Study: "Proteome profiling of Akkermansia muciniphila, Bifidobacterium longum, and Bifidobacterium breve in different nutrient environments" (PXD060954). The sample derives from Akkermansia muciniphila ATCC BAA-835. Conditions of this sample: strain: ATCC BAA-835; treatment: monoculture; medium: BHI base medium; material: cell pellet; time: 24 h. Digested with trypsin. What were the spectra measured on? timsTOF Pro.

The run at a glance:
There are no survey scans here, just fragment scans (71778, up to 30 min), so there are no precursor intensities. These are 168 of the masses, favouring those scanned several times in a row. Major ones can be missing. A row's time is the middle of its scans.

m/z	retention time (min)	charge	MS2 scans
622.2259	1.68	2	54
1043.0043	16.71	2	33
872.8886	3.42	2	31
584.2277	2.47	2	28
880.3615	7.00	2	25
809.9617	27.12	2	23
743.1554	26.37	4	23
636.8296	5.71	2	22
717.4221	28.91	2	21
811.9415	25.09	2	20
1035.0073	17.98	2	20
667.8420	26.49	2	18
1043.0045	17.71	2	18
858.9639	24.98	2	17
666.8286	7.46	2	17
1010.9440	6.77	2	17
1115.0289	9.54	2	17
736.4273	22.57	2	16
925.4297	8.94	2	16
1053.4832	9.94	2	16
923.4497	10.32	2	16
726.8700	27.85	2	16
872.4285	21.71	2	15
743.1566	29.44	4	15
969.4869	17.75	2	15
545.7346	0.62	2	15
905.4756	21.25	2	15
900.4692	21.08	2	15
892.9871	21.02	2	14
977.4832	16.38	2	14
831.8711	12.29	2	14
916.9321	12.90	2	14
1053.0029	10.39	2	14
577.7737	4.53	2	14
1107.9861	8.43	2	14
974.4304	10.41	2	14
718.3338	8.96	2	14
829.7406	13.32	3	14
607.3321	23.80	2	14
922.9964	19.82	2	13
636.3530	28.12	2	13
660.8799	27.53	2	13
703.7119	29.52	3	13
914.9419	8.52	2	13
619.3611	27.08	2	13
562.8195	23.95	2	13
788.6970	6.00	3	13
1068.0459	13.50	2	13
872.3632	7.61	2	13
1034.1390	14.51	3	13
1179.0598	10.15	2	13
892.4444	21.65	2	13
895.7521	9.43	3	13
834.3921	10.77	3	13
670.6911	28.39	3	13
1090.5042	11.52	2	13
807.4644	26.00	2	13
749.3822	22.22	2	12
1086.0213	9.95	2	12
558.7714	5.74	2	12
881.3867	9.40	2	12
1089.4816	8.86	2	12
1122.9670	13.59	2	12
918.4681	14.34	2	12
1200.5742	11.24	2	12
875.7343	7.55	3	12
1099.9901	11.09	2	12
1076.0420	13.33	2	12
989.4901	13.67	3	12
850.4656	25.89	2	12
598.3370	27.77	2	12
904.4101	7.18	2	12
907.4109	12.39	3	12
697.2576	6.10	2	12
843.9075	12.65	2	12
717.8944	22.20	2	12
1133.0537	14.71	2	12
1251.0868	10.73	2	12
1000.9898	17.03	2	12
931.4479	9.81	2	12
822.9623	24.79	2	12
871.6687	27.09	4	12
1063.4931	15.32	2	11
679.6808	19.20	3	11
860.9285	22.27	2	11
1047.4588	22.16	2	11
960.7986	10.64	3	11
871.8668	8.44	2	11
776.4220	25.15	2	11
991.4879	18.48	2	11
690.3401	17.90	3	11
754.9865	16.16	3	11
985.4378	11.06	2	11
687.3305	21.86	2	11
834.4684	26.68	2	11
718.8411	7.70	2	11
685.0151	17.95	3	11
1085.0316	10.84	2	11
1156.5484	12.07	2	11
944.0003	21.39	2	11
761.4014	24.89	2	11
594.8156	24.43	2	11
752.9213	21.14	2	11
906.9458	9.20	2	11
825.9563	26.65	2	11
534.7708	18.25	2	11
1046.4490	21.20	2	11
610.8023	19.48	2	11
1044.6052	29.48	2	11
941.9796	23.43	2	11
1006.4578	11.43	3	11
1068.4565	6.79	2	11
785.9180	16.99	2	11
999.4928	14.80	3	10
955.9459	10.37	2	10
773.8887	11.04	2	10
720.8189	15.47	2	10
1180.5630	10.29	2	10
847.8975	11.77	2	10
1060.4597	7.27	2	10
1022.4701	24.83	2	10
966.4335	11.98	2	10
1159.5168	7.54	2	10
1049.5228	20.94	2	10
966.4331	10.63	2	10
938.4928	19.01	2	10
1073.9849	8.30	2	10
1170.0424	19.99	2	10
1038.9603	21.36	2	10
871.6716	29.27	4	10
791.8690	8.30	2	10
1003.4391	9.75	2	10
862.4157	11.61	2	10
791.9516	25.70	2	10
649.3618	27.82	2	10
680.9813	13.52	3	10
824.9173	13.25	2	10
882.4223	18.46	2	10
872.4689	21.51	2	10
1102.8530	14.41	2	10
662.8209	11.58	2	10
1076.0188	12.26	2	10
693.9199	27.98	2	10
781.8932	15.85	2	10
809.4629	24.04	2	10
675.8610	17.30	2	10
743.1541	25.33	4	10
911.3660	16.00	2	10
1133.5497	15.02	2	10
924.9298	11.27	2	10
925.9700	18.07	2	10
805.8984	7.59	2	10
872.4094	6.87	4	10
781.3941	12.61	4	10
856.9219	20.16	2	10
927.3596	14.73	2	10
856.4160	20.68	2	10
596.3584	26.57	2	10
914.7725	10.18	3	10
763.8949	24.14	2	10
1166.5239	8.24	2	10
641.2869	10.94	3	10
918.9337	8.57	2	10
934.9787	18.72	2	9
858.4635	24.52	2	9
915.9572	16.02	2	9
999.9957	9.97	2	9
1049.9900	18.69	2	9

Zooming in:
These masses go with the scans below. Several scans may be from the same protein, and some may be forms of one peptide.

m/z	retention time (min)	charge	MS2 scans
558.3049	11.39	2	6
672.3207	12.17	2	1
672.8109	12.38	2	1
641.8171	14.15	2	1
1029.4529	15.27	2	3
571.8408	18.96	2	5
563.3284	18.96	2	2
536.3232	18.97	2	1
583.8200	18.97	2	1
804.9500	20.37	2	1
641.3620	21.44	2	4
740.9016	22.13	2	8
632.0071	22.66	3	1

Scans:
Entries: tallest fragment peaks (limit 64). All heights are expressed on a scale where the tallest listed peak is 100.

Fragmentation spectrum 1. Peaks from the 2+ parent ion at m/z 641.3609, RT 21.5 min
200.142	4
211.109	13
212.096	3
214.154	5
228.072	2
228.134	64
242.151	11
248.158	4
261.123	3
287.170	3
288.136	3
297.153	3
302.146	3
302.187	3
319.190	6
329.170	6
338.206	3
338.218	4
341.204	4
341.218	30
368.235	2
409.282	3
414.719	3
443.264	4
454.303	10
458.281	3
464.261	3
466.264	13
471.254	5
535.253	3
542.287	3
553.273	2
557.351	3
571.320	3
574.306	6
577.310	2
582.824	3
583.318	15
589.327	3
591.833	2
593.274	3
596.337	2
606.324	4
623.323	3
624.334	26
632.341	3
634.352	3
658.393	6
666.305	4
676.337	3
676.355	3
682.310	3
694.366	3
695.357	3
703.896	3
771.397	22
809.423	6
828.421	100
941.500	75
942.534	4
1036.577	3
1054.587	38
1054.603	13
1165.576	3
Candidate: VQIIGFGTFATK, secure
Protein: Histone family protein DNA-binding protein (Amuc_1896, B2UNJ4)
What each peak is: y8 at 828.42, y9 at 941.50, b2 at 228.13, y10 at 1054.59, b3 at 341.22, y6 at 624.33, y7 at 771.40, y11-NH3++ at 583.32, y4 at 466.26, b2-NH3 at 211.11, int. QI at 242.15, b4 at 454.30, b6 at 658.39, y9++ at 471.25, int. QI-CO at 214.15, y6-H2O at 606.32, a2 at 200.14, y2 at 248.16, y11-H2O++ at 582.82, y10-H2O at 1036.58, y8++ at 414.72, y11++ at 591.83

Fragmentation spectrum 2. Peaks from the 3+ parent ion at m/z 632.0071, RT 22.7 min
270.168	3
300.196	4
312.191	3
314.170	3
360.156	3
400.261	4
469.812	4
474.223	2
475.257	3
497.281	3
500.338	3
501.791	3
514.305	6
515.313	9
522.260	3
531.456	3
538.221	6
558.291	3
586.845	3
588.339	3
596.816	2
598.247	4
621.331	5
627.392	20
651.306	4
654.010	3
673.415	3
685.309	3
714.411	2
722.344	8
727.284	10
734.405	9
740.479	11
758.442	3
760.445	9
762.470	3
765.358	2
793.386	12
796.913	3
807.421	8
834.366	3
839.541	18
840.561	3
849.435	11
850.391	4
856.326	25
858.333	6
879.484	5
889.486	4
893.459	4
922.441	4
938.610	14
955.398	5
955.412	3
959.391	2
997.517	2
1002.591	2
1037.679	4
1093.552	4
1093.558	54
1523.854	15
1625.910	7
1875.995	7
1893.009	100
Candidate: HAEEALAAVLESIKEGVK, probable
Protein: Histone family protein DNA-binding protein (Amuc_1896, B2UNJ4)
What each peak is: b8 at 793.39, y7 at 760.45, b7 at 722.34, b5 at 538.22, y8 at 889.49, b6 at 651.31, y9++ at 501.79, y11++ at 586.85, y6 at 673.42, y9 at 1002.59, y14++ at 714.41
Probable co-eluting peptide: HMTPMEEVVVLLNKPR [z=3] - y3 at 400.26, y4 at 514.31, b5 at 598.25, y5 at 627.39, b6 at 727.28, y7 at 839.54, b7 at 856.33, y8 at 938.61, b8 at 955.40, y9 at 1037.68, y13 at 1523.85

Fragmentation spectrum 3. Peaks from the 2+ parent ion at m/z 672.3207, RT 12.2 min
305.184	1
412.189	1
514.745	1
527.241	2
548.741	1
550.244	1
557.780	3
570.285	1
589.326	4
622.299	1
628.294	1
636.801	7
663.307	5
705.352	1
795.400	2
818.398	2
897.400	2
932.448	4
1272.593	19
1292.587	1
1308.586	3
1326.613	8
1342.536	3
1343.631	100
Candidate: APGWNNDGLNGTK, probable
Protein: Ice-binding protein C-terminal domain-containing protein (Amuc_1209, B2URE9)
What each peak is: prec at 1343.63, y12 at 1272.59, y12++ at 636.80, prec-H2O++ at 663.31, y9 at 932.45, y6 at 589.33, y8 at 818.40, y3 at 305.18, y12-NH3++ at 628.29

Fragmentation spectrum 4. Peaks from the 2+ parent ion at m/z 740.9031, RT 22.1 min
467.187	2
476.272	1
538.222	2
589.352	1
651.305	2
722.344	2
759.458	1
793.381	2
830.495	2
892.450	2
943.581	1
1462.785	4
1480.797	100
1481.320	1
Relative to scan 2, this peptide measures about 413.21 Da lighter. Shared peaks include that scan's b5, b6, b7 and b8. Shifted by that mass: that scan's y8 to 476.27 (y4 here).
Candidate: HAEEALAAVLESIK, probable
Protein: Histone family protein DNA-binding protein (Amuc_1896, B2UNJ4)
What each peak is: prec at 1480.80, y8 at 830.50, b5 at 538.22, b6 at 651.31, b8 at 793.38, b7 at 722.34, b9 at 892.45, b4 at 467.19, y5 at 589.35, y7 at 759.46, y9 at 943.58, y4 at 476.27

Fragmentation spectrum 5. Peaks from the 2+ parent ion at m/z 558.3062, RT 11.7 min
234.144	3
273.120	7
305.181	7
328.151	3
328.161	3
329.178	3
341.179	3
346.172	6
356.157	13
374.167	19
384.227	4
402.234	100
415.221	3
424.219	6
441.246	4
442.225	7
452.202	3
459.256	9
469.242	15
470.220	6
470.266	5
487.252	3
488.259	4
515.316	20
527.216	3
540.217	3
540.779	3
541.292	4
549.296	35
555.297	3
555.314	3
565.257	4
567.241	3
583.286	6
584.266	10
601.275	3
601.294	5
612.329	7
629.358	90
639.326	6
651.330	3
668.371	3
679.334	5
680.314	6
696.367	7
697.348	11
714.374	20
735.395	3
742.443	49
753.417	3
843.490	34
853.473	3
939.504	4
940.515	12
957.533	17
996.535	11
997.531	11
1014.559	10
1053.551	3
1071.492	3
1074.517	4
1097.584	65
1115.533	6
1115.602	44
Candidate: TGNTINIPASK, secure
Protein: Histone family protein DNA-binding protein (Amuc_1896, B2UNJ4)
What each peak is: y4 at 402.23, y6 at 629.36, y7 at 742.44, prec at 1115.60, prec-H2O++ at 549.30, y8 at 843.49, b7 at 714.37, y5 at 515.32, b4 at 374.17, y9 at 957.53, b5-H2O at 469.24, b4-H2O at 356.16, y9-NH3 at 940.52, b7-NH3 at 697.35, y10-NH3 at 997.53, y10-H2O at 996.54, b6-NH3 at 584.27, y10 at 1014.56, a5 at 459.26, y6-NH3 at 612.33, b7-H2O at 696.37, y3 at 305.18, b3 at 273.12, b5-NH3 at 470.22, b6-H2O at 583.29, a4 at 346.17, b6 at 601.29, y9-H2O++ at 470.27, y4-H2O at 384.23, y2 at 234.14, b5 at 487.25, int. NTI at 329.18

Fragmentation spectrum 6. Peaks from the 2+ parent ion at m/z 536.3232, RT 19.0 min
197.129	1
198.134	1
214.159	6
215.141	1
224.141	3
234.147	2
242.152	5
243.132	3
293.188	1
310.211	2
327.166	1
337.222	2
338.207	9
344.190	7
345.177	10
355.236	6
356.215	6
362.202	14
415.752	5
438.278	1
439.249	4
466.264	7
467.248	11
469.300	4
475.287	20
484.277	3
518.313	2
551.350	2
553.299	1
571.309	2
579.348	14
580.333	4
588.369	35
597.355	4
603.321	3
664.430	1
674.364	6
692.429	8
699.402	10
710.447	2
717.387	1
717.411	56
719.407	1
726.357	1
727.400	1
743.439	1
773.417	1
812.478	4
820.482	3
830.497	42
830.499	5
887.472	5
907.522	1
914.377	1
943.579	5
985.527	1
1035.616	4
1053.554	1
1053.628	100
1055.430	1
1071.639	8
Candidate: QLIELIQSK, secure
Protein: Histone family protein DNA-binding protein (Amuc_1896, B2UNJ4)
What each peak is: y6 at 717.41, y5 at 588.37, y4 at 475.29, y3 at 362.20, b5-H2O at 579.35, b4-NH3 at 467.25, y3-NH3 at 345.18, y6-H2O at 699.40, b3-NH3 at 338.21, b6-H2O at 692.43, prec at 1071.64, b4-H2O at 466.26, y3-H2O at 344.19, b3 at 355.24, int. LIE at 356.22, a2 at 214.16, b2 at 242.15, y8 at 943.58, y7 at 830.50, y7++ at 415.75, b5 at 597.36, int. LIEL at 469.30, b5-NH3 at 580.33, y7-H2O at 812.48, b7-H2O at 820.48, b4 at 484.28, b2-H2O at 224.14, int. IE at 243.13, y2 at 234.15, b3-H2O at 337.22, b6 at 710.45, b8-H2O at 907.52

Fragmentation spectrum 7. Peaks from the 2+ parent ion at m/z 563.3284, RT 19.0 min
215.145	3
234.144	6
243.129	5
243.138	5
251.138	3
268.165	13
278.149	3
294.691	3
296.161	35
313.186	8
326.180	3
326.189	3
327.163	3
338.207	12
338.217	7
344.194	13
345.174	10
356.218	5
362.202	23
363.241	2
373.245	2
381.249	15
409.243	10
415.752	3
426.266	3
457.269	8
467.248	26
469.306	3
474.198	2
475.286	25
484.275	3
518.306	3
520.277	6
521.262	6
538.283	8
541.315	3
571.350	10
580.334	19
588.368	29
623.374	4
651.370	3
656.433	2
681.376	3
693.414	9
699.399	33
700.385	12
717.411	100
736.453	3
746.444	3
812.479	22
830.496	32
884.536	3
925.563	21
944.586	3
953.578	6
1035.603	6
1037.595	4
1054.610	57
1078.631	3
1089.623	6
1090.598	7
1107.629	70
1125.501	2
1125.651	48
Compared with scan 6, the neutral mass is about 54.01 Da heavier. The peaks in common include scan 6's y2, y3, y4, y5, y6, y7 and y7++. Shifted by that mass: scan 6's b2 to 296.16 (b3 here), b3 to 409.24 (b4 here), b4 to 538.28 (b5 here), b5 to 651.37 (b6 here).
Candidate: AQ[Ammonia-loss]LIELIQSK, favoured
Protein: Histone family protein DNA-binding protein (Amuc_1896, B2UNJ4), if the peptide is right
What each peak is: y6 at 717.41, y9 at 1054.61, prec at 1125.65, b3 at 296.16, y6-H2O at 699.40, y7 at 830.50, y5 at 588.37, int. Q[Ammonia-loss]LIE at 467.25, y4 at 475.29, y3 at 362.20, y7-H2O at 812.48, y8-H2O at 925.56, a4 at 381.25, a3 at 268.17, y3-H2O at 344.19, int. Q[Ammonia-loss]LI at 338.21, y6-NH3 at 700.39, y3-NH3 at 345.17, b4 at 409.24, b5 at 538.28, b5-H2O at 520.28, y2 at 234.14, b5-NH3 at 521.26, int. LIE at 356.22, a6 at 623.37, b3-H2O at 278.15, b7-H2O at 746.44, int. ELIQ at 484.28, b6 at 651.37, y7++ at 415.75, y5++ at 294.69

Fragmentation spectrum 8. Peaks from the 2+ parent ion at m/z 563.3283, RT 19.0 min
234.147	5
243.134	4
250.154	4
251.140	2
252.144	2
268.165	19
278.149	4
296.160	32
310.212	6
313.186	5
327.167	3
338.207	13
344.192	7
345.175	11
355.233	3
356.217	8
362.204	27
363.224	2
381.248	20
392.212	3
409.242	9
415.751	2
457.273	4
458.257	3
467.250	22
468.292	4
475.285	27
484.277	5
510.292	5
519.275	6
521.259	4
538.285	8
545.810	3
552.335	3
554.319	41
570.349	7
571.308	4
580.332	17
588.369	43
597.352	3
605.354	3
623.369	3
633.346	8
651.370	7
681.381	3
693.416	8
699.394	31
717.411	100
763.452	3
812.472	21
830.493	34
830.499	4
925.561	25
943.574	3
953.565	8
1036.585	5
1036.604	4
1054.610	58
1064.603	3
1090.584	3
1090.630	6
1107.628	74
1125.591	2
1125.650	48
Against scan 6, the neutral mass is about 54.01 Da heavier. Recurring here: that scan's y2, y3, y4, y5, y6, y7, y7++ and y8. Moved by the same mass: that scan's b2 to 296.16 (b3 here), b3 to 409.24 (b4 here), b4 to 538.29 (b5 here), b5 to 651.37 (b6 here).
Candidate: AQ[Ammonia-loss]LIELIQSK, favoured
Protein: Histone family protein DNA-binding protein (Amuc_1896, B2UNJ4), if the peptide is right
What each peak is: y6 at 717.41, y9 at 1054.61, prec at 1125.65, y5 at 588.37, prec-H2O++ at 554.32, b3 at 296.16, y6-H2O at 699.39, y3 at 362.20, y4 at 475.29, y8-H2O at 925.56, int. Q[Ammonia-loss]LIE at 467.25, a4 at 381.25, a3 at 268.17, int. Q[Ammonia-loss]LI at 338.21, y3-NH3 at 345.18, b4 at 409.24, int. LIE at 356.22, b5 at 538.29, b6 at 651.37, y3-H2O at 344.19, a5 at 510.29, int. ELIQ at 484.28, y2 at 234.15, y4-H2O at 457.27, y7 at 830.50, b5-NH3 at 521.26, y9-H2O at 1036.60, b3-H2O at 278.15, int. IE at 243.13, int. LIQ at 355.23, a6 at 623.37, y8 at 943.57, b4-NH3 at 392.21, y4-NH3 at 458.26, y7++ at 415.75

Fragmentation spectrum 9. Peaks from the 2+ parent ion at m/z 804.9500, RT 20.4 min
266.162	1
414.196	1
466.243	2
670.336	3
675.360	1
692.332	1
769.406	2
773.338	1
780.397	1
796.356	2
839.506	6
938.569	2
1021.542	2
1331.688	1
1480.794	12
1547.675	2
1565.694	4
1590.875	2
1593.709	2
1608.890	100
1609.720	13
Candidate: KHAEEALAAVLESIK, probable
Protein: Histone family protein DNA-binding protein (Amuc_1896, B2UNJ4)
What each peak is: prec at 1608.89, y14 at 1480.79, b4 at 466.24, b13++ at 675.36, b13-H2O at 1331.69, b2 at 266.16

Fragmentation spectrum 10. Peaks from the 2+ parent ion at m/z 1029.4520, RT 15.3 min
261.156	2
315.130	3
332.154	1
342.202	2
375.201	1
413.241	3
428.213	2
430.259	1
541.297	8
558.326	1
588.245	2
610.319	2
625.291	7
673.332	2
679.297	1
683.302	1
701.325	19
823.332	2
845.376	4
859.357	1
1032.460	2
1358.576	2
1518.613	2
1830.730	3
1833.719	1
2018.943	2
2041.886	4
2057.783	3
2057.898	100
Candidate: no confident match
A peptide near this m/z would explain some peaks: IIDAQC[Carbamidomethyl]PNGGWGYSYNNK [z=2] - y2 at 261.16, b3 at 342.20, y3 at 375.20, b4 at 413.24, b5 at 541.30, y5 at 625.29, b6 at 701.33, y7 at 845.38

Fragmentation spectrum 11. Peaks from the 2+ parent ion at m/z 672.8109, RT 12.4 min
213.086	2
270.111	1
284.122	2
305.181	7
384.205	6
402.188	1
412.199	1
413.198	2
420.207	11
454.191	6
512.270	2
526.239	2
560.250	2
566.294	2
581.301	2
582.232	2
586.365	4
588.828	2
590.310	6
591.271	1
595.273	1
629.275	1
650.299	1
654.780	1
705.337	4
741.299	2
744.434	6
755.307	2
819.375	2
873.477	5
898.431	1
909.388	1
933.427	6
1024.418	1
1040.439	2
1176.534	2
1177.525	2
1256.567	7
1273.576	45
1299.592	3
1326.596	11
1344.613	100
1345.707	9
Relative to scan 3, this peptide measures about 0.98 Da heavier. Shared peaks include that scan's y3. Shifted by that mass: scan 3's y6 to 590.31, y8 to 819.38, y9 to 933.43, y12 to 1273.58.
Candidate: APGWNNDGLN[Deamidated]GTK, secure
Protein: Ice-binding protein C-terminal domain-containing protein (Amuc_1209, B2URE9)
What each peak is: prec at 1344.61, y12 at 1273.58, y4 at 420.21, y3 at 305.18, y6 at 590.31, y9 at 933.43, y7 at 705.34, b7 at 755.31, y8 at 819.38, b5 at 526.24, y11 at 1176.53, y10++ at 560.25, b10 at 1040.44, b4 at 412.20

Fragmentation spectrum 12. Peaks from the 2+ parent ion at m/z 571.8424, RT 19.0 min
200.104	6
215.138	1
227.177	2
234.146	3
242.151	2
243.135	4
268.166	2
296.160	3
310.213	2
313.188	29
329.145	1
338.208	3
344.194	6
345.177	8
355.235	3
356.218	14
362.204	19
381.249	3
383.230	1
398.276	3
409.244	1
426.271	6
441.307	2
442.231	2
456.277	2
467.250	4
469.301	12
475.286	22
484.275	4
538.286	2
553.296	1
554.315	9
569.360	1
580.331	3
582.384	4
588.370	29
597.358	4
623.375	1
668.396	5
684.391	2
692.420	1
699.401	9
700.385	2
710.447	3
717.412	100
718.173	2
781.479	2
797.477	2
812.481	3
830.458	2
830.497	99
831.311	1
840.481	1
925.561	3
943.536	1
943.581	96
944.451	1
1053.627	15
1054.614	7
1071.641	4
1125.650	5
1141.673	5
Compared with scan 6, this peptide measures about 71.04 Da heavier. The peaks in common include that scan's y2, y3, y4, y5, y6, y7 and y8. Shifted by that mass: scan 6's b2 to 313.19 (b3 here), b3 to 426.27 (b4 here), b5 to 668.40 (b6 here), b6 to 781.48 (b7 here).
Candidate: AQLIELIQSK, secure
Protein: Histone family protein DNA-binding protein (Amuc_1896, B2UNJ4)
What each peak is: y6 at 717.41, y7 at 830.50, y8 at 943.58, y5 at 588.37, b3 at 313.19, y4 at 475.29, y3 at 362.20, y9-H2O at 1053.63, int. LIE at 356.22, int. LIEL at 469.30, y6-H2O at 699.40, y3-NH3 at 345.18, y9-NH3 at 1054.61, y3-H2O at 344.19, b4 at 426.27, b2 at 200.10, b6 at 668.40, int. QLIE at 484.28, y9 at 1071.64, int. IE at 243.14, y8-H2O at 925.56, b3-NH3 at 296.16, y2 at 234.15, int. LIE-H2O at 338.21, int. QLI at 355.24, a4 at 398.28, y7-H2O at 812.48, int. LI at 227.18, int. QL at 242.15, b7 at 781.48, b5-NH3 at 538.29, y6-NH3 at 700.39, int. IE-CO at 215.14, b4-NH3 at 409.24

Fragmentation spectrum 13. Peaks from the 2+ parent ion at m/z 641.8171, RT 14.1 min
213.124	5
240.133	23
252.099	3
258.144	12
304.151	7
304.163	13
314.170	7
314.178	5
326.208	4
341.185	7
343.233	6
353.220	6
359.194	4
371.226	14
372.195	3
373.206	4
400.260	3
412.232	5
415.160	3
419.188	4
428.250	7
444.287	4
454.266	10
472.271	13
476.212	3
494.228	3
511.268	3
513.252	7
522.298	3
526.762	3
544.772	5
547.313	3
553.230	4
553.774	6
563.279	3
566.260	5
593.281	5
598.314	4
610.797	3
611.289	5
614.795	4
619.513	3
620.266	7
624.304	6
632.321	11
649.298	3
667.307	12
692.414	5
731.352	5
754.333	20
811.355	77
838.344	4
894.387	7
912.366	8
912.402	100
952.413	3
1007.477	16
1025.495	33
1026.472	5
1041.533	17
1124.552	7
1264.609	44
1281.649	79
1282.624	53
Candidate: GTVLTGSTFDER, secure
Protein: Ice-binding protein C-terminal domain-containing protein (Amuc_1209, B2URE9)
What each peak is: y8 at 912.40, y7 at 811.36, prec at 1282.62, y9 at 1025.50, b3-H2O at 240.13, y6 at 754.33, y9-H2O at 1007.48, b4 at 371.23, b5 at 472.27, y2 at 304.16, b3 at 258.14, y5 at 667.31, b5-H2O at 454.27, y10 at 1124.55, y9++ at 513.25, y8-H2O at 894.39, a4 at 343.23, b4-H2O at 353.22, y10-H2O++ at 553.77, y4 at 566.26, int. LTGS at 359.19, b7-H2O at 598.31, y3 at 419.19, y5-H2O at 649.30

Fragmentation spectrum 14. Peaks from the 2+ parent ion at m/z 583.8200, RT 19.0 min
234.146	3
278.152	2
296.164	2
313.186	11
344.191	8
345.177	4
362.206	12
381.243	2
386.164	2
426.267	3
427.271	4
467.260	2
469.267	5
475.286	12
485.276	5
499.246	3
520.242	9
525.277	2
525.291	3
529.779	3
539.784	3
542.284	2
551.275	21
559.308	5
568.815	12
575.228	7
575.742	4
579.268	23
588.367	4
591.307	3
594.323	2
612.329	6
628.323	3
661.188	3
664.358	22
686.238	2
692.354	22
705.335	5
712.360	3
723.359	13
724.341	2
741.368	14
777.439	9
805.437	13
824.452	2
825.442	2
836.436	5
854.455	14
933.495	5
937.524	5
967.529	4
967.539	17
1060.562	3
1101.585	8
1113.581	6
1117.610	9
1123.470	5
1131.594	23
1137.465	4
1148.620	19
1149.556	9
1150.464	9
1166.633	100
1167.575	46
Against scan 12, this peptide measures about 23.96 Da heavier. The peaks in common include that scan's b3, b4, y2, y3, y4 and y5. Shifted by that mass: scan 12's b6 to 692.35, b7 to 805.44, y6 to 741.37, y7 to 854.46, y8 to 967.54.
Candidate: AQLIELIQSK with an aluminium ion in place of three protons (+23.958 Da) (unlocalised), probable
Protein: Histone family protein DNA-binding protein (Amuc_1896, B2UNJ4)
What each peak is: prec at 1166.63, b5 at 579.27, b6 at 692.35, a6 at 664.36, a5 at 551.28, y8 at 967.54, y6 at 741.37, y7 at 854.46, b7 at 805.44, y6-H2O at 723.36, y3 at 362.21, y4 at 475.29, b3 at 313.19, a7 at 777.44, y3-H2O at 344.19, b8 at 933.50, y7-H2O at 836.44, y3-NH3 at 345.18, y5 at 588.37, y9-NH3++ at 539.78, b4 at 426.27, y2 at 234.15, b3-NH3 at 296.16, y6-NH3 at 724.34

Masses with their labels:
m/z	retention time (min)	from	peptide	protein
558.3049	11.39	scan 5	TGNTINIPASK	Histone family protein DNA-binding protein (B2UNJ4)
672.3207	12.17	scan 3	APGWNNDGLNGTK	Ice-binding protein C-terminal domain-containing protein (B2URE9)
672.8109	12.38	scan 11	APGWNNDGLN[Deamidated]GTK	Ice-binding protein C-terminal domain-containing protein (B2URE9)
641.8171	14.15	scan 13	GTVLTGSTFDER	Ice-binding protein C-terminal domain-containing protein (B2URE9)
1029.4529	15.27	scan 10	unknown	-
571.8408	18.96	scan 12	AQLIELIQSK	Histone family protein DNA-binding protein (B2UNJ4)
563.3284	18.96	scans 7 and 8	AQ[Ammonia-loss]LIELIQSK (uncertain)	Histone family protein DNA-binding protein (B2UNJ4), if the peptide is right
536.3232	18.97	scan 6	QLIELIQSK	Histone family protein DNA-binding protein (B2UNJ4)
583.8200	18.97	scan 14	AQLIELIQSK, carrying an aluminium ion in place of three protons (+23.958 Da) at an undetermined site	Histone family protein DNA-binding protein (B2UNJ4)
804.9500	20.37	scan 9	KHAEEALAAVLESIK	Histone family protein DNA-binding protein (B2UNJ4)
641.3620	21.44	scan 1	VQIIGFGTFATK	Histone family protein DNA-binding protein (B2UNJ4)
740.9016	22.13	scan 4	HAEEALAAVLESIK	Histone family protein DNA-binding protein (B2UNJ4)
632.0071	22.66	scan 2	HAEEALAAVLESIKEGVK	Histone family protein DNA-binding protein (B2UNJ4)

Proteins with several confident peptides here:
- Scans 1, 2, 4, 5, 6, 9, 12 and 14: 7 peptides of Histone family protein DNA-binding protein (Amuc_1896, B2UNJ4). These scans cover residues 4-13, 21-39, 44-55 and 67-77 of its 89 residues. Scans 7 and 8 may belong here too.
- Scans 3, 11 and 13: 2 peptides of Ice-binding protein C-terminal domain-containing protein (Amuc_1209, B2URE9). These scans cover residues 59-70 and 203-215 of its 249 residues.